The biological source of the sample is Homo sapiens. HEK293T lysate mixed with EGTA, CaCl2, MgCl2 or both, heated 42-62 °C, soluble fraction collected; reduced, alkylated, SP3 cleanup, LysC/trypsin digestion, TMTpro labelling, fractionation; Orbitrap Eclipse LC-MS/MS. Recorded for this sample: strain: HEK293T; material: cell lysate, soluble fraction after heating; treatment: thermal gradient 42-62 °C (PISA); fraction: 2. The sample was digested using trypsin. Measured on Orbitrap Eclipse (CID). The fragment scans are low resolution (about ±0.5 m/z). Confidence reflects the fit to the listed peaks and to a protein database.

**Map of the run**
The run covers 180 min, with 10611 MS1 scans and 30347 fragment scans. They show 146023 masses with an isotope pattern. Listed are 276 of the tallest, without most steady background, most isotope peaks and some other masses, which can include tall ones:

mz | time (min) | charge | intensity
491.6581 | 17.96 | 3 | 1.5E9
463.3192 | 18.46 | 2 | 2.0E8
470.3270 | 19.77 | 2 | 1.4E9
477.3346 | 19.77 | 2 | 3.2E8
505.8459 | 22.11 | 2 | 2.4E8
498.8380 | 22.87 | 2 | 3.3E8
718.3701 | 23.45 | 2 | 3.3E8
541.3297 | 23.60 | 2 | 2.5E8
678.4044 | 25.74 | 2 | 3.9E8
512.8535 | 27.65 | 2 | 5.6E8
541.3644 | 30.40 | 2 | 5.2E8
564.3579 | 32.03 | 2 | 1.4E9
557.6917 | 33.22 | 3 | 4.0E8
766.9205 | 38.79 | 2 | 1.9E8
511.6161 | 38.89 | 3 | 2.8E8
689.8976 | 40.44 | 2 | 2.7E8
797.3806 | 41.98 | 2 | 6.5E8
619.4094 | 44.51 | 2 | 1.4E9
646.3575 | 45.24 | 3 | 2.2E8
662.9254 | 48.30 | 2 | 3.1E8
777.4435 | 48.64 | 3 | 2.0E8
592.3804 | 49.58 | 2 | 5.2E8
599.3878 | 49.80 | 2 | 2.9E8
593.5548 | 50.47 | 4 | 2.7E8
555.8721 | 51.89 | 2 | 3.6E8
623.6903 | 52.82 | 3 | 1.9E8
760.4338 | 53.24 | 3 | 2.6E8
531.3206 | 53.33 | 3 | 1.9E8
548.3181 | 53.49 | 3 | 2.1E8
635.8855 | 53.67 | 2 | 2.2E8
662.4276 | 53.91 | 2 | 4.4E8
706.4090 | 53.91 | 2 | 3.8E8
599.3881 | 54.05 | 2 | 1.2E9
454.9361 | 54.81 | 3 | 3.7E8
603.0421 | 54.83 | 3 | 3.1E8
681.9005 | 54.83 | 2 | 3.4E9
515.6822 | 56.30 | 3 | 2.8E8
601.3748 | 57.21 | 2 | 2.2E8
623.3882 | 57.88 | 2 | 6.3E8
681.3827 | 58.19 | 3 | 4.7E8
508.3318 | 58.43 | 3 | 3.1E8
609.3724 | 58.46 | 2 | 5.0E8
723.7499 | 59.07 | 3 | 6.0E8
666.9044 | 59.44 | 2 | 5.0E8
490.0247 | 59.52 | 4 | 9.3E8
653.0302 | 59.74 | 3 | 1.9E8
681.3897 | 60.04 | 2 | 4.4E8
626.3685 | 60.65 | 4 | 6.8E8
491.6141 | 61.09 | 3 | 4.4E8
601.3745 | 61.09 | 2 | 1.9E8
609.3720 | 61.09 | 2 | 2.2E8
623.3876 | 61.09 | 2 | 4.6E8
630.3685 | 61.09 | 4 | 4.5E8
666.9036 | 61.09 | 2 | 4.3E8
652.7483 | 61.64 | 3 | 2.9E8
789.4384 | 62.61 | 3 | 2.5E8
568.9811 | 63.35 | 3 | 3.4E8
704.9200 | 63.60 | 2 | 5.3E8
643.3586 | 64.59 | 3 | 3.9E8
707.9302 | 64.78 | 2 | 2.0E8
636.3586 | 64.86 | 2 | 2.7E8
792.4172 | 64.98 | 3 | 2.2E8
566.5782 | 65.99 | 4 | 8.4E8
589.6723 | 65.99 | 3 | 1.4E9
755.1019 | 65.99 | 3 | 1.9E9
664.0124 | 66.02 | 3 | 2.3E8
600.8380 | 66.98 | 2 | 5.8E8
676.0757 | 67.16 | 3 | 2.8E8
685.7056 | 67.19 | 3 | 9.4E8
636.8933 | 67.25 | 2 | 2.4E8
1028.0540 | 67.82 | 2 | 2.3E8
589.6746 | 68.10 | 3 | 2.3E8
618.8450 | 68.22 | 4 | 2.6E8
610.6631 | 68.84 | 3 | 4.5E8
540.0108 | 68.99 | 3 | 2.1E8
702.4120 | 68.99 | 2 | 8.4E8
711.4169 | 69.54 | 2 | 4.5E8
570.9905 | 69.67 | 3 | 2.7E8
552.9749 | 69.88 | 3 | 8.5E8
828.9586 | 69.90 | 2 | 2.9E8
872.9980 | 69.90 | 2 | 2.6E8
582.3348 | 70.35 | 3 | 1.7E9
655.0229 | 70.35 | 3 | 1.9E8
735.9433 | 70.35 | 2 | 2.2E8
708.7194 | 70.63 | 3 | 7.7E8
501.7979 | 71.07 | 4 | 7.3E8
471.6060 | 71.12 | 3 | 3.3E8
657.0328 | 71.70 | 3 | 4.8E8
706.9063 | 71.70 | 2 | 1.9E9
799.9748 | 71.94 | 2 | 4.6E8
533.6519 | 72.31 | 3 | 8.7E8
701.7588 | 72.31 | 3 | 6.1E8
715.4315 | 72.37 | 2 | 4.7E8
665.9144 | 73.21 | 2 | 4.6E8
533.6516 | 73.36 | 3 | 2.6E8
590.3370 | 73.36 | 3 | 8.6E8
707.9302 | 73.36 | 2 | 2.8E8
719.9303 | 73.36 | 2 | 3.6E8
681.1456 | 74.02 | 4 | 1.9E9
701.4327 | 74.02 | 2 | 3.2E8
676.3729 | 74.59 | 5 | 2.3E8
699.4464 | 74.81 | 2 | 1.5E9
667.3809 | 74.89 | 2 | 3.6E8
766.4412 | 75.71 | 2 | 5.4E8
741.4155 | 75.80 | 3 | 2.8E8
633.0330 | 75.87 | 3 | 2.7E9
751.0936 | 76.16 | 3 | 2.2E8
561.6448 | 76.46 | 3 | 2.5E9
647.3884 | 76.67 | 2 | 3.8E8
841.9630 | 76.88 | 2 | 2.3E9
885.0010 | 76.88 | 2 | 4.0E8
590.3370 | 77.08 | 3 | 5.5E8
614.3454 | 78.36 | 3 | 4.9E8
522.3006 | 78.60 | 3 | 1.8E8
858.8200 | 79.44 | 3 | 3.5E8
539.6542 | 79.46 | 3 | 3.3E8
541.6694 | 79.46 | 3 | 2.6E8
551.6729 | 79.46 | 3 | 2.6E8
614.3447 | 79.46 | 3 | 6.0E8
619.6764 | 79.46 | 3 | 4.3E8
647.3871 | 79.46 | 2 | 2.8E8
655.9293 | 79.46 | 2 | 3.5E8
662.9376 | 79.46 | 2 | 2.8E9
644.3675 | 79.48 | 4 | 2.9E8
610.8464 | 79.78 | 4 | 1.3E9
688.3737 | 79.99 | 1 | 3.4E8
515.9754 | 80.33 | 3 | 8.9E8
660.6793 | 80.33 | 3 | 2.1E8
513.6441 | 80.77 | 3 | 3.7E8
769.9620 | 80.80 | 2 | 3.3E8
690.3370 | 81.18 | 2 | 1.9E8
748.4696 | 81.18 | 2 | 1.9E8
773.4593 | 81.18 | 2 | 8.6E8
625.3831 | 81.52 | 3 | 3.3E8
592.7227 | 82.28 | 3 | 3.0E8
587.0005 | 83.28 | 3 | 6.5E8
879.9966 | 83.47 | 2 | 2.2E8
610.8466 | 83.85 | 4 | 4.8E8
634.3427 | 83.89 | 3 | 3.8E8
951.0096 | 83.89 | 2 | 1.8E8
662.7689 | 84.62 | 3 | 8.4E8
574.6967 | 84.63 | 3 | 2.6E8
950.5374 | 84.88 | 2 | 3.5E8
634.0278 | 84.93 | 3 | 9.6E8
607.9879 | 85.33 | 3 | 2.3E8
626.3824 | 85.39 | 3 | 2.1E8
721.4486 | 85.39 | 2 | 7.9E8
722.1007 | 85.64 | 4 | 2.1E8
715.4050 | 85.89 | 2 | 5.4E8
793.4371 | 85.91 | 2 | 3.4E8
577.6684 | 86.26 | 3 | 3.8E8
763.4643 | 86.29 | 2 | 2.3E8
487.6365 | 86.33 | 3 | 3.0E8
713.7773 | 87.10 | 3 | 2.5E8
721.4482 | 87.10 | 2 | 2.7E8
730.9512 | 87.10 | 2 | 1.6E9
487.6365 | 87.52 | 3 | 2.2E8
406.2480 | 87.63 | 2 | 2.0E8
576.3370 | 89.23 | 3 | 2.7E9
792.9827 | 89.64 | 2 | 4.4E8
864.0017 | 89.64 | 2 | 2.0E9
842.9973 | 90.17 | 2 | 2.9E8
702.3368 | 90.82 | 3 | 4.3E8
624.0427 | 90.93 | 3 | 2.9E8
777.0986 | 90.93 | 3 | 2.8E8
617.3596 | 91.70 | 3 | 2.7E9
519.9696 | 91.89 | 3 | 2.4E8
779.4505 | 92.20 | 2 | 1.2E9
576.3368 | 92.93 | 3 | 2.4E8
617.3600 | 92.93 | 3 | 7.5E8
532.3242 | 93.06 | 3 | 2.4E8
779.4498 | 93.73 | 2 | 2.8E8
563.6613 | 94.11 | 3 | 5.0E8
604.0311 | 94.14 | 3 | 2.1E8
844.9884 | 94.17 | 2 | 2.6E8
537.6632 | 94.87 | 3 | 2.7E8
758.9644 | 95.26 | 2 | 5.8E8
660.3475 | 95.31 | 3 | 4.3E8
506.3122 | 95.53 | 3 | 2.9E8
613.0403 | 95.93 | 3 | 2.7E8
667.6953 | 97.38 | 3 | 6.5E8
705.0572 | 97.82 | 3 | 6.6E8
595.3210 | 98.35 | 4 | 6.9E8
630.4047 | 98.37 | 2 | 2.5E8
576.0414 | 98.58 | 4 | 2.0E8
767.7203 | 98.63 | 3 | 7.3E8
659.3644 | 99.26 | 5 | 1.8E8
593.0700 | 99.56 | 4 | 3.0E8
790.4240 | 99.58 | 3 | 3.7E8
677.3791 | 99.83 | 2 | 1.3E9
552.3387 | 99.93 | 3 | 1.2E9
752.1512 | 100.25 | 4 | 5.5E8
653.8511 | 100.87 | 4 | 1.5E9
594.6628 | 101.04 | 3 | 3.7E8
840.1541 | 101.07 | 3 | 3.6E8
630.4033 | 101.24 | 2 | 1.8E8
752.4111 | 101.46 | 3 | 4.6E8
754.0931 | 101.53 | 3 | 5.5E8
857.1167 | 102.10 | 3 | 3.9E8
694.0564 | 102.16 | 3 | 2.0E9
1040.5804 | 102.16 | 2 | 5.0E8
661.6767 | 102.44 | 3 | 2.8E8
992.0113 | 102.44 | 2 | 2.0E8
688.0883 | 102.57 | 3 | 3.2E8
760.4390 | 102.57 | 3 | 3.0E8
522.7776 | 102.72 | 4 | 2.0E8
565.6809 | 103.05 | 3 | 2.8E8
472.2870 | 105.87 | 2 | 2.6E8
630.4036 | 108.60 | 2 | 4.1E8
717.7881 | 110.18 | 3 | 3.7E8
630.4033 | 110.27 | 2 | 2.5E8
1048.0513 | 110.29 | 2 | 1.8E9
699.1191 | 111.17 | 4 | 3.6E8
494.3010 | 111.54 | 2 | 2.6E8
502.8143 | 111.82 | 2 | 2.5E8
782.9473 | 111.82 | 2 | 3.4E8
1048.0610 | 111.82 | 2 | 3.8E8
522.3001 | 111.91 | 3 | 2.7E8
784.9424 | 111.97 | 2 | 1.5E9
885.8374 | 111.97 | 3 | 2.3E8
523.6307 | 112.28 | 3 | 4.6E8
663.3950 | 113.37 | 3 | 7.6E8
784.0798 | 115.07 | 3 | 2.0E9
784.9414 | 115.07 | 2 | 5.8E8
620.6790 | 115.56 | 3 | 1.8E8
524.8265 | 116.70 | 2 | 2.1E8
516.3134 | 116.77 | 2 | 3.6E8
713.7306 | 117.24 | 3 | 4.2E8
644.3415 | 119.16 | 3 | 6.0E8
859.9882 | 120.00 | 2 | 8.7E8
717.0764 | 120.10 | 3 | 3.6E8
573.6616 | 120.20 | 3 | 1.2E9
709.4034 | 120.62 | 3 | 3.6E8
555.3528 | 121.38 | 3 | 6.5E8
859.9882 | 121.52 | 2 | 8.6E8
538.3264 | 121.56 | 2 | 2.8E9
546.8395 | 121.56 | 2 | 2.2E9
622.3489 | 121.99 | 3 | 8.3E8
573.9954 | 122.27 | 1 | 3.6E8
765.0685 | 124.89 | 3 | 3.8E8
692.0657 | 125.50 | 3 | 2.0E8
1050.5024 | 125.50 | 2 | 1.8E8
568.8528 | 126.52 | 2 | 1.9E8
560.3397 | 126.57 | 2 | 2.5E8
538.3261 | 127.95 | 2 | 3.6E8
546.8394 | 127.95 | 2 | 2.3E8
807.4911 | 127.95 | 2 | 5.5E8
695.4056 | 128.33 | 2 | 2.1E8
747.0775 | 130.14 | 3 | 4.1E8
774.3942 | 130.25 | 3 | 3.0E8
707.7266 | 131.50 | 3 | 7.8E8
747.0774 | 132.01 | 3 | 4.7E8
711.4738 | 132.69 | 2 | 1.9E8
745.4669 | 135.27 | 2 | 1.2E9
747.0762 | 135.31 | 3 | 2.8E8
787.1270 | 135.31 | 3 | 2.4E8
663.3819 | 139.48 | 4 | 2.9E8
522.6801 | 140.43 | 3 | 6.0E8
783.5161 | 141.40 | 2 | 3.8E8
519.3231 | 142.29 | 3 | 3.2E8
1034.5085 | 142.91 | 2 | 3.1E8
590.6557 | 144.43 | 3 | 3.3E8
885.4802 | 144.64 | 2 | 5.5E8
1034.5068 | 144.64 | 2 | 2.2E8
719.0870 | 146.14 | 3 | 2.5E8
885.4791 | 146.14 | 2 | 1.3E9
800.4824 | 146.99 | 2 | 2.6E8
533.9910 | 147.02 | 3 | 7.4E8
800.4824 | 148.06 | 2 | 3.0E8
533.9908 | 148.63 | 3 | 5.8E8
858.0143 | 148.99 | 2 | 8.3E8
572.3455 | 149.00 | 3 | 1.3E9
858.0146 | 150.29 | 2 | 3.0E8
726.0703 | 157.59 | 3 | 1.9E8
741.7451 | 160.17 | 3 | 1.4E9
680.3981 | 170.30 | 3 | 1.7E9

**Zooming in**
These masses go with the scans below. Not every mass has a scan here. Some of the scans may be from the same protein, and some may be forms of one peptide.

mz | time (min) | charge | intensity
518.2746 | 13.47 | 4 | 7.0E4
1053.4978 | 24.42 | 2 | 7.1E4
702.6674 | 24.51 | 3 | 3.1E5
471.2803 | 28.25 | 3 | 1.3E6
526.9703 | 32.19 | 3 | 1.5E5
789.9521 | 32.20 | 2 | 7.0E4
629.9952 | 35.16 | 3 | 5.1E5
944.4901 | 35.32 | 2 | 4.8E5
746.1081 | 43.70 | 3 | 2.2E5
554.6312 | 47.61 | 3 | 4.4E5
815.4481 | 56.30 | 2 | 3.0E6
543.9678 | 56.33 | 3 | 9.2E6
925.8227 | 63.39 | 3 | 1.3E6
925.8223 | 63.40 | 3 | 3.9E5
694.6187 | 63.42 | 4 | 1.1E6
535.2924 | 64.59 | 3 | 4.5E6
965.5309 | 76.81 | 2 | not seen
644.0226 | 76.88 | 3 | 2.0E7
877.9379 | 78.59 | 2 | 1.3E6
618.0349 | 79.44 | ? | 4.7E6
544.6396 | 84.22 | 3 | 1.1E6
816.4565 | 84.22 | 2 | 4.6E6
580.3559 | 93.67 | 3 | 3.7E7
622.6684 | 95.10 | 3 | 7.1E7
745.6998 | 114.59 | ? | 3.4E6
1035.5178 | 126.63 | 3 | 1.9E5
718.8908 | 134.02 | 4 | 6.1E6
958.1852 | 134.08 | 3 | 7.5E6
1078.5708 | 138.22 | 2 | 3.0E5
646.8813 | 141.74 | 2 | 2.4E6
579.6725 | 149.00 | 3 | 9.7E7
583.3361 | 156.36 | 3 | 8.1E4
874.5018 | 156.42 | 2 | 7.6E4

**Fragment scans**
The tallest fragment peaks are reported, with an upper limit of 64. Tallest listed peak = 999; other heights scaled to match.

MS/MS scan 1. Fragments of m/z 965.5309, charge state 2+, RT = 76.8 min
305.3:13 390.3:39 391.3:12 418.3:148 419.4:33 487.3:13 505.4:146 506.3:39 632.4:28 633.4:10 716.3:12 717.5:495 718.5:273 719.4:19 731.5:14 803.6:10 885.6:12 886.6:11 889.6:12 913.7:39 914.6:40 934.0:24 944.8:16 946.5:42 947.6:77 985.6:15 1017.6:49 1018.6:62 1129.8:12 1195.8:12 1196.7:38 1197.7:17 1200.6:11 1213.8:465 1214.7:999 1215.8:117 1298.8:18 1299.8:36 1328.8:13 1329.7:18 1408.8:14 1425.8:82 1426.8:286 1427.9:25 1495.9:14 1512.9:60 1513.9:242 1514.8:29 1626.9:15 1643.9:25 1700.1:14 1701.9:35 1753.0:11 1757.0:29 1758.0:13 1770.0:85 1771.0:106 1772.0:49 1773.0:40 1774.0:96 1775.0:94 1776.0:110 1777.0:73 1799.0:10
Marked peaks:
717.5: b4
1213.8: y12
718.5: b4 13C
1513.9: b13
418.3: b1
505.4: b2
1425.8: y14
1512.9: y15
1017.6: y10
946.5: y9
506.3: b2 13C
913.7: b6
390.3: a1
1196.7: y12-NH3
419.4: b1 13C
1514.8: b13 13C
632.4: y5
1298.8: b11
1197.7: y12-NH3 13C
731.5: y6
633.4: y5 13C
Best hit: [TMTpro]-LSPDPVAGSAVSQELR (0.99)

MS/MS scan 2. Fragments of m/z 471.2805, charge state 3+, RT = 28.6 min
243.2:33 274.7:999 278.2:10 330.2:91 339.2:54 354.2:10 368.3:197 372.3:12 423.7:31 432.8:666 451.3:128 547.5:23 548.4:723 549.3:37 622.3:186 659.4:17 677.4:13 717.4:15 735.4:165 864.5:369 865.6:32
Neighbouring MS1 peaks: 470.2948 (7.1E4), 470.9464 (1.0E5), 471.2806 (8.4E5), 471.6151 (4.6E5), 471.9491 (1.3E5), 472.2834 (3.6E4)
Marked peaks:
274.7: y2²⁺
548.4: y2
432.8: b5²⁺
864.5: b5
368.3: b4²⁺
622.3: b3
735.4: b4
451.3: y1
339.2: y3²⁺
549.3: y2 13C
865.6: b5 13C
423.7: b5-H2O²⁺
677.4: y3
Best hit: [TMTpro]-TSEIEPK[TMTpro] (0.98)

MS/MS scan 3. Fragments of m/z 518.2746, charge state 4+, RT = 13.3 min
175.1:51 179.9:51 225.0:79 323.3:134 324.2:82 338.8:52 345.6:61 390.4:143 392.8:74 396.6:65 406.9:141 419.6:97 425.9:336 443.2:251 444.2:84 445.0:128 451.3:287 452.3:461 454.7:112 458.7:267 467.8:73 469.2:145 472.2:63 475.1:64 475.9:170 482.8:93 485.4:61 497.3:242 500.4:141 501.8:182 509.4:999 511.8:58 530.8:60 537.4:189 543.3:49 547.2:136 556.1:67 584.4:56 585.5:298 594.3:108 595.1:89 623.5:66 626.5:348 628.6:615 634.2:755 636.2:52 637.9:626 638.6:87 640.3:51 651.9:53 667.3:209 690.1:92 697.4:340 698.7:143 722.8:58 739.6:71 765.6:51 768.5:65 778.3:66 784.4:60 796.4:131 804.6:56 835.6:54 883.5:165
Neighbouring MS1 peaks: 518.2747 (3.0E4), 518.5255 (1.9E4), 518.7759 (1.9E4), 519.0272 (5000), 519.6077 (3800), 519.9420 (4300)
Marked peaks: none
Best hit: no confident match

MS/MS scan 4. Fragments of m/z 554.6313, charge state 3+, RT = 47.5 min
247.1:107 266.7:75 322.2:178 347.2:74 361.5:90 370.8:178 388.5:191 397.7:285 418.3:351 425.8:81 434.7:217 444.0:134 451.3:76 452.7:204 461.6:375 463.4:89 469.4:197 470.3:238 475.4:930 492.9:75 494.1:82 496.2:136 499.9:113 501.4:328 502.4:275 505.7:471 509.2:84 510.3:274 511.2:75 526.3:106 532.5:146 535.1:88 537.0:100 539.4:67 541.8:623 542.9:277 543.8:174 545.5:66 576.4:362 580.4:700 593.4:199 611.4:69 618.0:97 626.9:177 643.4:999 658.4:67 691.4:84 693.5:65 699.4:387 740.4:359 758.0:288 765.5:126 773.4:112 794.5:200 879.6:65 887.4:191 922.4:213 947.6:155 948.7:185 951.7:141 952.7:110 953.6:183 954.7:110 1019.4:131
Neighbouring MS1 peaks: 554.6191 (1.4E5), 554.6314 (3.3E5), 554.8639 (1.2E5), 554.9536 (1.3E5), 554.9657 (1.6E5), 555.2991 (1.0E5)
Marked peaks:
580.4: y2
541.8: b6²⁺
461.6: b5²⁺
576.4: b3
740.4: y3
758.0: b7²⁺
397.7: b4²⁺
434.7: y4²⁺
922.4: b5
452.7: b5-H2O²⁺
794.5: b4
370.8: y3²⁺
463.4: b2
Best hit: [TMTpro]-GTLW[Dioxidation]QC[Carbamidomethyl]K[TMTpro]E (0.90)

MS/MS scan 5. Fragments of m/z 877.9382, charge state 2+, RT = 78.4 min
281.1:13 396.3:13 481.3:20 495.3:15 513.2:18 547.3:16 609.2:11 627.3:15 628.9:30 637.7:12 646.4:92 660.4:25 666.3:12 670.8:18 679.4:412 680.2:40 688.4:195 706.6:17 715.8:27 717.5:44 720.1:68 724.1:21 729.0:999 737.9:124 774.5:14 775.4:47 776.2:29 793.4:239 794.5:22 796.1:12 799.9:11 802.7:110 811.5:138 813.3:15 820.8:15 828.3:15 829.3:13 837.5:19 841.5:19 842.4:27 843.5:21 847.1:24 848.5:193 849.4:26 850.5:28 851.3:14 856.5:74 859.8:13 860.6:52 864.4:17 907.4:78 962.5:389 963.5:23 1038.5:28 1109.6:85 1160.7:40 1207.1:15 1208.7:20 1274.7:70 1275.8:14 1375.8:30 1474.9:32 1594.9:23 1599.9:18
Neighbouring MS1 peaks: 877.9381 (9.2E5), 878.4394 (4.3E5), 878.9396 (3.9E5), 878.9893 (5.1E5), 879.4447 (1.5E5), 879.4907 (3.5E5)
Marked peaks:
679.4: y6-NH3
962.5: b6
793.4: y7
848.5: b5
646.4: b3
1109.6: y10
907.4: y8
1274.7: b9
775.4: y7-H2O
717.5: b4
1160.7: b8
1474.9: b11
1375.8: b10
776.2: y7-H2O 13C
1038.5: y9
849.4: b5 13C
963.5: b6 13C
794.5: y7 13C
481.3: y4
1275.8: b9 13C
Best hit: [TMTpro]-NQVAMNPTNTVFD (0.99)

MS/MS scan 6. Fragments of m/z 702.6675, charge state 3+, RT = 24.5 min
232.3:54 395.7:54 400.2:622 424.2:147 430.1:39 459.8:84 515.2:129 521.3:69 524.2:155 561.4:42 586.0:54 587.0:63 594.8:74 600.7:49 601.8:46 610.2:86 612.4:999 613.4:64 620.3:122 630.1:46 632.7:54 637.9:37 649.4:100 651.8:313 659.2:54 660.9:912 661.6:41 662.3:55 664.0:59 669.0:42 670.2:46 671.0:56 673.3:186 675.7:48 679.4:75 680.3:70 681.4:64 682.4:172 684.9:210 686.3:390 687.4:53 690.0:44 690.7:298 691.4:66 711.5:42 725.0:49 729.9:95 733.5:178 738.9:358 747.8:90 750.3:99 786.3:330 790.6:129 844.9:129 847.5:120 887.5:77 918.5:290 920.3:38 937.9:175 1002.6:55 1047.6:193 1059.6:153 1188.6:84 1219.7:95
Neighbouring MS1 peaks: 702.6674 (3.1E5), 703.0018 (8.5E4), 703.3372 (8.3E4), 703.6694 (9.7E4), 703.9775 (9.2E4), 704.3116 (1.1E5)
Marked peaks:
612.4: y6
660.9: b11²⁺
400.2: y4
738.9: b13-H2O²⁺
786.3: y8
651.8: b11-H2O²⁺
918.5: b7
1047.6: b8
733.5: b4
937.9: b17²⁺
682.4: y7-NH3
1059.6: y11
790.6: b5
515.2: y5
844.9: b15-H2O²⁺
620.3: b3
847.5: b6
1219.7: b10
747.8: b13²⁺
610.2: b10²⁺
459.8: b7²⁺
1188.6: y12
887.5: y9
594.8: y12²⁺
613.4: y6 13C
1002.6: y10
232.3: y2
Best hit: [TMTpro]-GEELGGAEGDTSSPDPAGR (0.99)

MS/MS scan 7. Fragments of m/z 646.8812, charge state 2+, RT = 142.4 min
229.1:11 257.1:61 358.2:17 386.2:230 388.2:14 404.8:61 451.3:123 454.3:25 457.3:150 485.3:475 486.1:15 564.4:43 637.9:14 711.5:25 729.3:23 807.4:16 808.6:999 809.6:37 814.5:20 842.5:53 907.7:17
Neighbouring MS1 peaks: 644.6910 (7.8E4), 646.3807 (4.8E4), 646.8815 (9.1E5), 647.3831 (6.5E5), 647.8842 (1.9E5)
Marked peaks: none
Best hit: unidentified

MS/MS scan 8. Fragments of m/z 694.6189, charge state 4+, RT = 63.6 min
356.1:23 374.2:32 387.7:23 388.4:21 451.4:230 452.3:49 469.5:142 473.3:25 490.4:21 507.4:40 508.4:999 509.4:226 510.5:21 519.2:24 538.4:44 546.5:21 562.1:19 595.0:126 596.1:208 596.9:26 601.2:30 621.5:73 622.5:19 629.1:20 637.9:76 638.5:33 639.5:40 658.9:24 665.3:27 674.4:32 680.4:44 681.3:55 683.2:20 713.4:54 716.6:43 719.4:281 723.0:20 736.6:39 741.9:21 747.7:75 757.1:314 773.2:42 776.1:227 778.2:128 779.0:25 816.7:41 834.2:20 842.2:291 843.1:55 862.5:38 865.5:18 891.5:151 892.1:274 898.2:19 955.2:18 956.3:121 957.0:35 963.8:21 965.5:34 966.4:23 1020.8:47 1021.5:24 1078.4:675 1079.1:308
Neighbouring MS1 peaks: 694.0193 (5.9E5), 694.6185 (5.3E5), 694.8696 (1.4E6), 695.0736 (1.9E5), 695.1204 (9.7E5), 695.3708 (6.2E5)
Marked peaks:
508.4: y2
1078.4: b16²⁺
1079.1: y16²⁺
842.2: b12²⁺
719.4: y4-NH3
451.4: y1
509.4: y2 13C
596.1: b8²⁺
891.5: b13²⁺
469.5: b5²⁺
778.2: b11²⁺
956.3: b14²⁺
621.5: y3
452.3: y1 13C
639.5: b9²⁺
736.6: y4
622.5: y3 13C
865.5: y5
Best hit: [TMTpro]-QQGRYPGVSNYQVEEDIGK[TMTpro] (0.99)

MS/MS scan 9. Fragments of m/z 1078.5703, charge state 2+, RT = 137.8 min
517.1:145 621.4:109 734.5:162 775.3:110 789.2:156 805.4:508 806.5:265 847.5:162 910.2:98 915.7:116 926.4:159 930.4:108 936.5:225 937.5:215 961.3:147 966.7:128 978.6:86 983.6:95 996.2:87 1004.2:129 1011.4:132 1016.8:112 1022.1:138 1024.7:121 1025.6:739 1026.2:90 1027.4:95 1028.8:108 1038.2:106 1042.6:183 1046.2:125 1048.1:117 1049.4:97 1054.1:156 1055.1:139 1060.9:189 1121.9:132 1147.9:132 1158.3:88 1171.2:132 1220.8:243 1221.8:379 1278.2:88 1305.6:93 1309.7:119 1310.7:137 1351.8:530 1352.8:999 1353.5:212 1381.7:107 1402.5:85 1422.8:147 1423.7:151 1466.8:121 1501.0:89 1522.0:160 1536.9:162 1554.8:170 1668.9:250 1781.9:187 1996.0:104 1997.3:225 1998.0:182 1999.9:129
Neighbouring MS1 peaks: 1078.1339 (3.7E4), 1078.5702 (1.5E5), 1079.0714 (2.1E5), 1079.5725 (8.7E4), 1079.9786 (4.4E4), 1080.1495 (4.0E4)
Marked peaks:
1351.8: y12
805.4: b5
806.5: b5 13C
1220.8: y11
936.5: b6
734.5: y7
847.5: y8
1536.9: y14-NH3
1423.7: b10 13C
1422.8: b10
1466.8: y13
1309.7: b9
621.4: y6
Best hit: [TMTpro]-ALNSDMPLYILSSSQGR (0.90)

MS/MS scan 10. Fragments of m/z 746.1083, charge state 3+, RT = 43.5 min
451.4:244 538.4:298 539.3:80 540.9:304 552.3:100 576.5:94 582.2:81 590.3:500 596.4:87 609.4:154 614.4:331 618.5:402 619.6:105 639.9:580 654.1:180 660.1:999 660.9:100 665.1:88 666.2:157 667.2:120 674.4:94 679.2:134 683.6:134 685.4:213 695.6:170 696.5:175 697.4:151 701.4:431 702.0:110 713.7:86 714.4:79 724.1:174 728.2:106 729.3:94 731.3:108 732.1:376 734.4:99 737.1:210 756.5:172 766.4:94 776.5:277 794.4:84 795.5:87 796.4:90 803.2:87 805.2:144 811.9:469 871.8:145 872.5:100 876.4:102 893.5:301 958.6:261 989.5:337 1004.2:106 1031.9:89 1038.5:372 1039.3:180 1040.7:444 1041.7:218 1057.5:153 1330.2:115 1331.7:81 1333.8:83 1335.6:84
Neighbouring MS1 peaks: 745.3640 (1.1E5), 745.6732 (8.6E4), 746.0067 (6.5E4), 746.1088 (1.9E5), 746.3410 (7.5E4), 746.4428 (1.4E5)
Marked peaks:
639.9: b6²⁺
590.3: b5²⁺
811.9: b10²⁺
732.1: b8-H2O²⁺
614.4: y2
540.9: b4²⁺
893.5: b11²⁺
776.5: b9²⁺
958.6: y6
451.4: y1
685.4: y3
756.5: y4
1057.5: y7
683.6: b7²⁺
674.4: b7-H2O²⁺
596.4: y2-H2O
Best hit: [TMTpro]-K[TMTpro]NTQVVSDAAYK[TMTpro] (0.99)

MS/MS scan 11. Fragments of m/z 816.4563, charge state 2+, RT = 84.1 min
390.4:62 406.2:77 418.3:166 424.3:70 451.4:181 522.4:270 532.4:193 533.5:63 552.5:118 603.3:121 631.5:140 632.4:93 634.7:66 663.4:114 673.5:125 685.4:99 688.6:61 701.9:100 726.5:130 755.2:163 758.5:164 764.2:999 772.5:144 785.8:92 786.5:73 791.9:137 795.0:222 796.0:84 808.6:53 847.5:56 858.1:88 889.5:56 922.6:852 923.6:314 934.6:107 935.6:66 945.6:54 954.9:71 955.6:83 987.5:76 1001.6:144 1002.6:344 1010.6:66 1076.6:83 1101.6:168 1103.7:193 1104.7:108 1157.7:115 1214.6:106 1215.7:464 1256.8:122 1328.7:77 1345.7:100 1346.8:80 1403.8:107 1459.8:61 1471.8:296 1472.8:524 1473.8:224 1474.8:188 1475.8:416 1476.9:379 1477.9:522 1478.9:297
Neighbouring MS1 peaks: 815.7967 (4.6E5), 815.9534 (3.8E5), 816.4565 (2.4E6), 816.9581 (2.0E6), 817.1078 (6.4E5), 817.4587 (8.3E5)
Marked peaks:
532.4: b2
418.3: b1
1001.6: y9
631.5: b3
603.3: a3
1214.6: y11
1328.7: a10
786.5: y6
533.5: b2 13C
390.4: a1
688.6: b4
Best hit: [TMTpro]-LNVGGTYFVTTR (0.90)

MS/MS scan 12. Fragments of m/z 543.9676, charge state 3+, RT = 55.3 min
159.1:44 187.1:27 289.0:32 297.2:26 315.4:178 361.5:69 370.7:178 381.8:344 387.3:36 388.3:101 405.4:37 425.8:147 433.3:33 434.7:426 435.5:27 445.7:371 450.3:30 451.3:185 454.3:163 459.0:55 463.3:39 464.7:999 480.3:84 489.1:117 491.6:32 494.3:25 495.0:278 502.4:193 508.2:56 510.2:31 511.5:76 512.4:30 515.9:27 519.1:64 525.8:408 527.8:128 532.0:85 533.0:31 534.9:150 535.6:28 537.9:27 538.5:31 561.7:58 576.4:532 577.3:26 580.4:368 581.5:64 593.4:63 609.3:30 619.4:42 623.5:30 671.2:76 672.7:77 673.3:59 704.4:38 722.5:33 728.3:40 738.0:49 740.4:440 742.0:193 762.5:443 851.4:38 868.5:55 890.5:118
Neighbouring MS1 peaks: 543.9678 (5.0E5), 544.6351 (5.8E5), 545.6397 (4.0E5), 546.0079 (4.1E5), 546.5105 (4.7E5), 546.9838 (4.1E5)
Compared with scan 4, the neutral mass is about 31.99 Da lighter. Shared peaks include scan 4's b2, b3, y2, y3, y3²⁺ and y4²⁺. Shifted by that mass, divided by the ion's charge: scan 4's b4 to 762.5, b4²⁺ to 381.8, b5 to 890.5, b5²⁺ to 445.7, b6²⁺ to 525.8.
Marked peaks:
576.4: b3
762.5: b4
740.4: y3
434.7: y4²⁺
525.8: b6²⁺
445.7: b5²⁺
580.4: y2
381.8: b4²⁺
742.0: b7²⁺
370.7: y3²⁺
425.8: y4-H2O²⁺
527.8: y5²⁺
890.5: b5
581.5: y2 13C
868.5: y4
159.1: imm. W
463.3: b2
722.5: y3-H2O
577.3: b3 13C
Best hit: [TMTpro]-GTLWQC[Carbamidomethyl]K[TMTpro]E (0.99)

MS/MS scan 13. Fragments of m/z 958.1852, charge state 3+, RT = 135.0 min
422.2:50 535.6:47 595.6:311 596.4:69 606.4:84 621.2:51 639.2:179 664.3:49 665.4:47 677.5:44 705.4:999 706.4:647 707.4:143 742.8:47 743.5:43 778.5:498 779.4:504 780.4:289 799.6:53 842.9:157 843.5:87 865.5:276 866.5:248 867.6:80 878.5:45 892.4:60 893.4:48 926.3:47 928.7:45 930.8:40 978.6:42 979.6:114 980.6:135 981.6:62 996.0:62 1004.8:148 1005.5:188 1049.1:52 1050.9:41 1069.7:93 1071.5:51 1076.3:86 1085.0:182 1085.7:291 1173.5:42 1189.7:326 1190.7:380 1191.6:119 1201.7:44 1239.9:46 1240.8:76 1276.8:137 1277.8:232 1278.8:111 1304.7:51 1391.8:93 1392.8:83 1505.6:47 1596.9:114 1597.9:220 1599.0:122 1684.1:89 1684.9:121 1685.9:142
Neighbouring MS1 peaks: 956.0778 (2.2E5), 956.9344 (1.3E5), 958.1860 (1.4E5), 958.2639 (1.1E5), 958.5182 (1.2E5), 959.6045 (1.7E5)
Marked peaks:
705.4: b4
778.5: y4
1189.7: y8
595.6: y8²⁺
865.5: y5
1085.0: y18²⁺
842.9: b14²⁺
1004.8: b17²⁺
1276.8: y9
1596.9: b13
1069.7: b8
1684.1: b14
606.4: b3
1239.9: b10
677.5: a4
978.6: y6
Best hit: [TMTpro]-ETAVPGPLGIEDISPNLSPDDK[TMTpro] (0.90)

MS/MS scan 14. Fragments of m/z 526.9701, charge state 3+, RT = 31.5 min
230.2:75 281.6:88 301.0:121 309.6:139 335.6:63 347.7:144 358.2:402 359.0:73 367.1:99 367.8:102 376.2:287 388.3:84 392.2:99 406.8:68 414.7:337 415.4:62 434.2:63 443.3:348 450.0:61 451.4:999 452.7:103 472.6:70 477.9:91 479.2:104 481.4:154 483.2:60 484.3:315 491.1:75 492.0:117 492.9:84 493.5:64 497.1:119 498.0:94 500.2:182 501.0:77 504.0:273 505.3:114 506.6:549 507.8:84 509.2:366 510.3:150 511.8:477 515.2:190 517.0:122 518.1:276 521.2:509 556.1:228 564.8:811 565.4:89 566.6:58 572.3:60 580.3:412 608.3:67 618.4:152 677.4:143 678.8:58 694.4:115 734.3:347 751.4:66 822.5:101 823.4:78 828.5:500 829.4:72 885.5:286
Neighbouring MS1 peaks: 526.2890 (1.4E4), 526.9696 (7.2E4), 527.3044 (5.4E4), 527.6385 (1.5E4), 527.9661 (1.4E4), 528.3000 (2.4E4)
Marked peaks:
451.4: y1
564.8: b8²⁺
828.5: b5
580.3: y2
358.2: b4²⁺
443.3: b6²⁺
414.7: b5²⁺
376.2: y4²⁺
885.5: b6
500.2: b7²⁺
481.4: y6²⁺
618.4: b3
347.7: y3²⁺
694.4: y3
392.2: b1
829.4: b5 13C
751.4: y4
Best hit: [TMTpro]-SEPPLGNEK[TMTpro] (0.99)

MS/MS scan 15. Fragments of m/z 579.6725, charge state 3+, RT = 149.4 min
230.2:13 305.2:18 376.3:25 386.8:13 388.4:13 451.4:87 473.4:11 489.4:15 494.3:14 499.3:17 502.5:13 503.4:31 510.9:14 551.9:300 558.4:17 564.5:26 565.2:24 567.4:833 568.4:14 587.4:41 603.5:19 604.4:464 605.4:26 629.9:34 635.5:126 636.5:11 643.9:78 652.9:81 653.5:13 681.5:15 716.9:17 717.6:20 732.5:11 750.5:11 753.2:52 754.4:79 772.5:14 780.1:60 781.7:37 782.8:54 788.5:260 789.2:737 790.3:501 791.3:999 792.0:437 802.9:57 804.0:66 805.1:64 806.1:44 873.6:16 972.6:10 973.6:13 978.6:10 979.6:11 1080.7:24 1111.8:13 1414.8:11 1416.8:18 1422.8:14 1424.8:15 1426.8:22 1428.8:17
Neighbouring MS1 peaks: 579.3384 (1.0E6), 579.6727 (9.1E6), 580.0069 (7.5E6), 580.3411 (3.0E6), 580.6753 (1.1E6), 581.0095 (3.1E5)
Marked peaks:
567.4: y7²⁺
604.4: b3
551.9: b7²⁺
635.5: y3
451.4: y1
754.4: y4-H2O
643.9: b9²⁺
564.5: y2
605.4: b3 13C
376.3: b1
717.6: b4
636.5: y3 13C
Best hit: [TMTpro]-AIDLFTDAIK[TMTpro] + a sodium ion in place of a proton (+21.982 Da) (site open) (0.90)

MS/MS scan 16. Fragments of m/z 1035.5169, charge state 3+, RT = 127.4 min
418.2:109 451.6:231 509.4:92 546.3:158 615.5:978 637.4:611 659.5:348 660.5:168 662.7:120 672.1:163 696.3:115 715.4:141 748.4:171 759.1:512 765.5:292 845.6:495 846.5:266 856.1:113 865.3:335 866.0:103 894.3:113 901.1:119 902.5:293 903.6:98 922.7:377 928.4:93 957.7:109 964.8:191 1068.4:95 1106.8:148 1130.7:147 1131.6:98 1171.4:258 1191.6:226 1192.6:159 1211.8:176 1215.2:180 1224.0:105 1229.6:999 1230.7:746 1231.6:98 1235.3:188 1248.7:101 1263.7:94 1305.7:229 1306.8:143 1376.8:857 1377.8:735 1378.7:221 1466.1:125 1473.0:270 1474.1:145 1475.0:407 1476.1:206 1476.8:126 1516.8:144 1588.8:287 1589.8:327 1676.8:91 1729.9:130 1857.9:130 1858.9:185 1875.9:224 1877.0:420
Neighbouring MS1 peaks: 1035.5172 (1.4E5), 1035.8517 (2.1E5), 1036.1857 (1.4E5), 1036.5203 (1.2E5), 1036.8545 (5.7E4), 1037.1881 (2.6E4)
Marked peaks:
1229.6: y8
615.5: y8²⁺
1376.8: b9
1230.7: y8 13C
1377.8: b9 13C
637.4: y3
759.1: y11²⁺
845.6: b4
659.5: b3
865.3: y13²⁺
1589.8: b11 13C
902.5: y5
765.5: y4
1588.8: b11
846.5: b4 13C
1305.7: b8
1191.6: b6
1875.9: b14
1858.9: b14-NH3
660.5: b3 13C
672.1: y9²⁺
1192.6: b6 13C
546.3: b2
1130.7: y18²⁺
1516.8: y11
1306.8: b8 13C
715.4: y10²⁺
1857.9: b14-H2O
856.1: y13-H2O²⁺
957.7: y16²⁺
418.2: b1
1224.0: y19²⁺
1248.7: b7
903.6: y5 13C
509.4: y6²⁺
Best hit: [TMTpro]-LQLWWC[Carbamidomethyl]GGAPDSSIPDDHQGEK[TMTpro] (0.99)

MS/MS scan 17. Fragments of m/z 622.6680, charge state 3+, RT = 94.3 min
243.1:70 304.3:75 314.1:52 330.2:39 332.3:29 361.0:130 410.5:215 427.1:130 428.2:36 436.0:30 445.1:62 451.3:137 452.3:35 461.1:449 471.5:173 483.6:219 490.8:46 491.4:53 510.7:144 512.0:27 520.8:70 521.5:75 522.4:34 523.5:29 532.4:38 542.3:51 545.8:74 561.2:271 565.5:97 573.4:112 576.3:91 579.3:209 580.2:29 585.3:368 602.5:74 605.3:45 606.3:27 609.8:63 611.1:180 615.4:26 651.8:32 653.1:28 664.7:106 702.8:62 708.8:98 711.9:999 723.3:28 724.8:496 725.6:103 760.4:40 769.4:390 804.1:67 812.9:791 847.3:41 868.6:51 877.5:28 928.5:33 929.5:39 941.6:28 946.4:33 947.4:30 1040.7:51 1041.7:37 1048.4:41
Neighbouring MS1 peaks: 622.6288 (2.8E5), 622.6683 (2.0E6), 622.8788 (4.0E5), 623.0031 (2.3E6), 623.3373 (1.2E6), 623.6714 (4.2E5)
Marked peaks:
711.9: y9²⁺
812.9: y11²⁺
461.1: y5²⁺
769.4: y10²⁺
585.3: y12³⁺
561.2: y7²⁺
410.5: y4²⁺
510.7: y6²⁺
451.3: y1
361.0: y3²⁺
427.1: b4-H2O
708.8: b12²⁺
243.1: b2
445.1: b4
847.3: b7
330.2: b3
428.2: b4-H2O 13C
452.3: y1 13C
946.4: b8
Best hit: [Acetyl]-AESDWDTVTVLRK[TMTpro] (0.99)

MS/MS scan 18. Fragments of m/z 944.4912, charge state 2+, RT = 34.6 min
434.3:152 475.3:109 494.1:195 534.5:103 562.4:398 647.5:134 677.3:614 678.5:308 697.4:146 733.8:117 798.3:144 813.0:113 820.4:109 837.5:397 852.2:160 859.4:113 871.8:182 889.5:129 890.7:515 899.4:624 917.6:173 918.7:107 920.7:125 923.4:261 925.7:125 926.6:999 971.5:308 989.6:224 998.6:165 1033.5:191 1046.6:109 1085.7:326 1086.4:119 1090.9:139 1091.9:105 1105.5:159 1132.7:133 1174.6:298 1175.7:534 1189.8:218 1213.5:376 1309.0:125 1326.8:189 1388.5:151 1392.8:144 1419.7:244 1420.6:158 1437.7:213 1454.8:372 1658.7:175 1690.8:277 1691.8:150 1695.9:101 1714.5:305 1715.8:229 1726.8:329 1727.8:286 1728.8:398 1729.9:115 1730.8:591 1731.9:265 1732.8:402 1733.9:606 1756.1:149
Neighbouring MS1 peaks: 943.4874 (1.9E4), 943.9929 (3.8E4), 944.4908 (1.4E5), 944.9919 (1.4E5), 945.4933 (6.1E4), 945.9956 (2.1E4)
Marked peaks:
899.4: y8
890.7: b5
562.4: b2
1213.5: y11
1454.8: y13
1085.7: y10
1174.6: b8-NH3
989.6: b6
1437.7: y13-NH3
1326.8: y12
998.6: y9
434.3: b1
697.4: y6
1392.8: b10
798.3: y7
1090.9: b7
647.5: a3
1091.9: b7 13C
534.5: a2
1695.9: b13-H2O
Best hit: [TMTpro]-EQLQSVTTNSGYTR (0.99)

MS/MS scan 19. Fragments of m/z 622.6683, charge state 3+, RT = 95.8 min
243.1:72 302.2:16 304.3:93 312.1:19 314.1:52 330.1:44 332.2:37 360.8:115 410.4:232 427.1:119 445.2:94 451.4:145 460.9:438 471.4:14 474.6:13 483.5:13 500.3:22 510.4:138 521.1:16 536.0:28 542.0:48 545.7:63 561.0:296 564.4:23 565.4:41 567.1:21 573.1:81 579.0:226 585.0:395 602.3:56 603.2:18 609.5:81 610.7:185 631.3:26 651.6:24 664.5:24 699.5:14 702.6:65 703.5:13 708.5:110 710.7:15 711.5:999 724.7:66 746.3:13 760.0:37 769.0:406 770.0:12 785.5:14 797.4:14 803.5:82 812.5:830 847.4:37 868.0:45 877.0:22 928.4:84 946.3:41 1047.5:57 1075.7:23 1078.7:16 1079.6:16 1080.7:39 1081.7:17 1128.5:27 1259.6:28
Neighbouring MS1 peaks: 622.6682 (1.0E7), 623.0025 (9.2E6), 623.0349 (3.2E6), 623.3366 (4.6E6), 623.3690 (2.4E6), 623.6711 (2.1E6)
The same precursor as scan 17, but 2 min later. The peaks in common include that scan's y4²⁺, y5²⁺, y6²⁺, y7²⁺, y9²⁺, y10²⁺, y11²⁺ and y12³⁺.
Marked peaks:
711.5: y9²⁺
812.5: y11²⁺
460.9: y5²⁺
769.0: y10²⁺
585.0: y12³⁺
561.0: y7²⁺
410.4: y4²⁺
451.4: y1
510.4: y6²⁺
427.1: b4-H2O
360.8: y3²⁺
708.5: b12²⁺
445.2: b4
304.3: y2²⁺
928.4: b8-H2O
803.5: y11-H2O²⁺
609.5: y8-H2O²⁺
243.1: b2
1047.5: b9
868.0: y12-H2O²⁺
330.1: b3
946.3: b8
760.0: y10-H2O²⁺
847.4: b7
1259.6: b11
1128.5: b10-H2O
631.3: b5
877.0: y12²⁺
746.3: b6
Best hit: [Acetyl]-AESDWDTVTVLRK[TMTpro] (0.99)

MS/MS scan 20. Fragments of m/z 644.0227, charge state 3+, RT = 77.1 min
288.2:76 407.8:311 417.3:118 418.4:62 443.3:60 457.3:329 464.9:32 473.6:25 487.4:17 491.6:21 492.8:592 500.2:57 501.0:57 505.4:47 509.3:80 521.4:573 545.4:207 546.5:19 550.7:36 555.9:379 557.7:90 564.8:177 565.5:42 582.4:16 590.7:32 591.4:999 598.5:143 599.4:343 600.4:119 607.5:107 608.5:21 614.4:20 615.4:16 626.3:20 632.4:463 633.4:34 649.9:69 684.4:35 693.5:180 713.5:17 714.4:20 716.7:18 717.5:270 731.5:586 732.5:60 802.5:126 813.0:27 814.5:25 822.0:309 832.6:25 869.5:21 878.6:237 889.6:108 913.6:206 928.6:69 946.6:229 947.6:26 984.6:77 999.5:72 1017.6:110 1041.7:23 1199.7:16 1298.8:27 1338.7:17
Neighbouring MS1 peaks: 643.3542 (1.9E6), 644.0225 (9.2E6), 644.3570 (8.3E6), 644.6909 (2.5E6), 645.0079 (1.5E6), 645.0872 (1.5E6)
Same neutral mass as scan 1, at another charge and at about the same time. Shared peaks include that scan's b2, b4, b6, b11, y5, y6, y9 and y10.
Marked peaks:
591.4: b10-H2O²⁺
492.8: b7²⁺
731.5: y6
521.4: b8²⁺
632.4: y5
555.9: b9-H2O²⁺
407.8: b5²⁺
822.0: b14²⁺
717.5: b4
878.6: b15²⁺
946.6: y9
545.4: y4
913.6: b6
693.5: b12²⁺
564.8: b9²⁺
598.5: y12-H2O²⁺
802.5: y7
417.3: y3
1017.6: y10
889.6: y8
607.5: y12²⁺
509.3: y10²⁺
984.6: b7
288.2: y2
999.5: y10-H2O
649.9: b11²⁺
928.6: y9-H2O
732.5: y6 13C
505.4: b2
684.4: b12-H2O²⁺
633.4: y5 13C
464.9: y9-H2O²⁺
1298.8: b11
813.0: b14-H2O²⁺
947.6: y9 13C
814.5: b5
1041.7: b8
614.4: y5-H2O
714.4: y6-NH3
546.5: y4 13C
1199.7: b10
Best hit: [TMTpro]-LSPDPVAGSAVSQELR (0.99)

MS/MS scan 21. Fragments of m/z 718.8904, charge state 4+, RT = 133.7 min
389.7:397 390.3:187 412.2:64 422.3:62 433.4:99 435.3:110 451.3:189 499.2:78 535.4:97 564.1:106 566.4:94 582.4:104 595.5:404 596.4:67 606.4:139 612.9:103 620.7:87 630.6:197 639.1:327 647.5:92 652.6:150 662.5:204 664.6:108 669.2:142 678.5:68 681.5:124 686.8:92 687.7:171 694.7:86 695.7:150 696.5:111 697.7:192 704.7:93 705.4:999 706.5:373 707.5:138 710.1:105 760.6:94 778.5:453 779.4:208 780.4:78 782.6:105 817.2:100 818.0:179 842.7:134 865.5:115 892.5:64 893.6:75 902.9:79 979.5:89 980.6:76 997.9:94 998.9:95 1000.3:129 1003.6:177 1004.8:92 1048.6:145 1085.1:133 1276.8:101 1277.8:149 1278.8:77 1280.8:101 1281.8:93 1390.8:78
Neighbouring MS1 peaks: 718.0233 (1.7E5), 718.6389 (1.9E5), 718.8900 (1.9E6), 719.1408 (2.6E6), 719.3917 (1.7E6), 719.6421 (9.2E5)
Same neutral mass as scan 13, at another charge. Recurring here: that scan's b3, b4, b14²⁺, y4, y5, y8²⁺ and y9.
Marked peaks:
705.4: b4
778.5: y4
595.5: y8²⁺
389.7: y4²⁺
706.5: b4 13C
639.1: y9²⁺
779.4: y4 13C
451.3: y1
695.7: y10²⁺
606.4: b3
842.7: b14²⁺
681.5: y3
865.5: y5
1276.8: y9
433.4: y5²⁺ or y1-H2O
535.4: b2
566.4: y2
902.9: y14²⁺
893.6: y14-H2O²⁺
Best hit: [TMTpro]-ETAVPGPLGIEDISPNLSPDDK[TMTpro] (0.99)

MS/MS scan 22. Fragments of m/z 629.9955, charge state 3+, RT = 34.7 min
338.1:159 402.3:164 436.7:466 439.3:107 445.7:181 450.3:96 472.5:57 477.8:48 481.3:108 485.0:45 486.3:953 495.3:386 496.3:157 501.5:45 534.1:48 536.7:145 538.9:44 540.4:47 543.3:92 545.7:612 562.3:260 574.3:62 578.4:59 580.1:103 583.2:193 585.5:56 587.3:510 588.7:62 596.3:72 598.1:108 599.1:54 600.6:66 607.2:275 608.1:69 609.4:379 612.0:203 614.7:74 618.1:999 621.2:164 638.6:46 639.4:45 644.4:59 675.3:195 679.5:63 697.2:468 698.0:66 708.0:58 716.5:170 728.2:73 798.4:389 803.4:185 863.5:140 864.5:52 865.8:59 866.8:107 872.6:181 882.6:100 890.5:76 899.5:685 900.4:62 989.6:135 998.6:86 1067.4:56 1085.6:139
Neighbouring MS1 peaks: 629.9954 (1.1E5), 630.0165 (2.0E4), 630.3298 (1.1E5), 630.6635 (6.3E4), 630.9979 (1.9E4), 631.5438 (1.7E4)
Same neutral mass as scan 18, in a different charge state and at about the same time. Recurring here: that scan's b2, b5, b6, y7, y8, y9 and y10.
Marked peaks:
899.5: y8
545.7: b7²⁺
587.3: b8-H2O²⁺
697.2: y6 or b10²⁺
798.4: y7
495.3: b6²⁺
607.2: y11²⁺
562.3: b2
675.3: b3
583.2: y5
803.4: b4
445.7: b5²⁺
716.5: b11-H2O²⁺
402.3: b4²⁺
1085.6: y10
989.6: b6
439.3: y3
450.3: y8²⁺
543.3: y10²⁺
998.6: y9
890.5: b5
596.3: b8²⁺
900.4: y8 13C
644.4: b9-H2O²⁺
Best hit: [TMTpro]-EQLQSVTTNSGYTR (0.99)

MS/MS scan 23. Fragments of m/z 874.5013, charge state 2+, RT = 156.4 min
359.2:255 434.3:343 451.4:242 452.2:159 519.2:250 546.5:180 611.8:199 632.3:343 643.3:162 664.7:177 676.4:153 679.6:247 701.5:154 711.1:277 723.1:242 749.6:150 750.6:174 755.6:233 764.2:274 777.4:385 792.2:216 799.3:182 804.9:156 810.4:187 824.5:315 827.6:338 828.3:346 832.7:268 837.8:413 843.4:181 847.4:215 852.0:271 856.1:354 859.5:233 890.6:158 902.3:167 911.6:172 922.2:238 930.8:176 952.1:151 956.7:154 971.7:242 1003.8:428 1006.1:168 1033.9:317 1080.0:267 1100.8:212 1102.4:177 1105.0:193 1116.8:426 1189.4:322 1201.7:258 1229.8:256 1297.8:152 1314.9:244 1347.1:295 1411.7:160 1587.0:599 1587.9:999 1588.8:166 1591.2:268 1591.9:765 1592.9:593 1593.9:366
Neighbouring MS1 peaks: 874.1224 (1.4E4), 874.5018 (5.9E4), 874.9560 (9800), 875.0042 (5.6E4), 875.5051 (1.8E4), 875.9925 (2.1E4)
Marked peaks:
1003.8: b6
1116.8: b7
777.4: b4
632.3: y5
434.3: b1
1201.7: y10
1229.8: b8
359.2: y3
519.2: y4
1314.9: y11
971.7: y8
1100.8: y9
890.6: b5
1297.8: y11-NH3
Best hit: [TMTpro]-ELTELLLLC[Carbamidomethyl]PSR (0.99)

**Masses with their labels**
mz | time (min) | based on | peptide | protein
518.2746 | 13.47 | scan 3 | unknown | -
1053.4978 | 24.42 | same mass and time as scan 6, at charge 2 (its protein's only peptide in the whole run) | [TMTpro]-GEELGGAEGDTSSPDPAGR | CARMIL2 (rests on one peptide)
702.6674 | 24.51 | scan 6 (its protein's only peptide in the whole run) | [TMTpro]-GEELGGAEGDTSSPDPAGR | CARMIL2 (rests on one peptide)
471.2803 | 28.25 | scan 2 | [TMTpro]-TSEIEPK[TMTpro] | TP53BP1
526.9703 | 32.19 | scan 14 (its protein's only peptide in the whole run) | [TMTpro]-SEPPLGNEK[TMTpro] | CEP44 (rests on one peptide)
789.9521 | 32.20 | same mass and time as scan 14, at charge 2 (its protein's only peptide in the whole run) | [TMTpro]-SEPPLGNEK[TMTpro] | CEP44 (rests on one peptide)
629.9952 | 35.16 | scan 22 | [TMTpro]-EQLQSVTTNSGYTR | TP53BP1
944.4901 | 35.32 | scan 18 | [TMTpro]-EQLQSVTTNSGYTR | TP53BP1
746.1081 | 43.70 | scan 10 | [TMTpro]-K[TMTpro]NTQVVSDAAYK[TMTpro] | NEBL
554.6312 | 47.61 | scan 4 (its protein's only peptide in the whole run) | [TMTpro]-GTLW[Dioxidation]QC[Carbamidomethyl]K[TMTpro]E | THUMPD3 (rests on one peptide)
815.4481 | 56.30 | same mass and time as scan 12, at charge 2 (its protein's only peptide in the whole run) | [TMTpro]-GTLWQC[Carbamidomethyl]K[TMTpro]E | THUMPD3 (rests on one peptide)
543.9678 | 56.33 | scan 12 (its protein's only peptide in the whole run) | [TMTpro]-GTLWQC[Carbamidomethyl]K[TMTpro]E | THUMPD3 (rests on one peptide)
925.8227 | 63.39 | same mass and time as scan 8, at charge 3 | [TMTpro]-QQGRYPGVSNYQVEEDIGK[TMTpro] | NAE1
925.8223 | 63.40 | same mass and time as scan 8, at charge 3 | [TMTpro]-QQGRYPGVSNYQVEEDIGK[TMTpro] | NAE1
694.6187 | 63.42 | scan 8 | [TMTpro]-QQGRYPGVSNYQVEEDIGK[TMTpro] | NAE1
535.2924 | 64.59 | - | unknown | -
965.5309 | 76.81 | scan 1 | [TMTpro]-LSPDPVAGSAVSQELR | WRAP53
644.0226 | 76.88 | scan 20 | [TMTpro]-LSPDPVAGSAVSQELR | WRAP53
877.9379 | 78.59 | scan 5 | [TMTpro]-NQVAMNPTNTVFD | HSPA8
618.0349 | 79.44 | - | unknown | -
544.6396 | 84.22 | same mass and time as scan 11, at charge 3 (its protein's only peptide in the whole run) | [TMTpro]-LNVGGTYFVTTR | KCTD2 (rests on one peptide)
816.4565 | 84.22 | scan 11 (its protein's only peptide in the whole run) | [TMTpro]-LNVGGTYFVTTR | KCTD2 (rests on one peptide)
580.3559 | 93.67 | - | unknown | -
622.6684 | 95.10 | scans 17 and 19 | [Acetyl]-AESDWDTVTVLRK[TMTpro] | EDF1
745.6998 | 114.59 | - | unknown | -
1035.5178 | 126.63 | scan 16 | [TMTpro]-LQLWWC[Carbamidomethyl]GGAPDSSIPDDHQGEK[TMTpro] | WRAP53
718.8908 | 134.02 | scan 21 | [TMTpro]-ETAVPGPLGIEDISPNLSPDDK[TMTpro] | TP53BP1
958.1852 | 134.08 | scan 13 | [TMTpro]-ETAVPGPLGIEDISPNLSPDDK[TMTpro] | TP53BP1
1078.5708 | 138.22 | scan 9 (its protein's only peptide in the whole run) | [TMTpro]-ALNSDMPLYILSSSQGR | SMG8 (rests on one peptide)
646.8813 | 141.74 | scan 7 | unknown | -
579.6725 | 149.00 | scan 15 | [TMTpro]-AIDLFTDAIK[TMTpro] with a sodium ion in place of a proton (+21.982 Da); the site is not settled | ST13 (or a close relative)
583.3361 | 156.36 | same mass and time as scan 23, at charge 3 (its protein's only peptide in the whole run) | [TMTpro]-ELTELLLLC[Carbamidomethyl]PSR | PRDM8 (rests on one peptide)
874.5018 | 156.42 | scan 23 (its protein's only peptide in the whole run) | [TMTpro]-ELTELLLLC[Carbamidomethyl]PSR | PRDM8 (rests on one peptide)

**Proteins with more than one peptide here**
- Scans 1, 16 and 20: 2 peptides of Telomerase Cajal body protein 1 (WRAP53, Q9BUR4). These scans cover residues 53-68 and 514-535 of its 548 residues.
- Scans 2, 13, 18, 21 and 22: 3 peptides of TP53-binding protein 1 (TP53BP1, Q12888). These scans cover residues 193-206, 492-498 and 1413-1434 of its 1972 residues.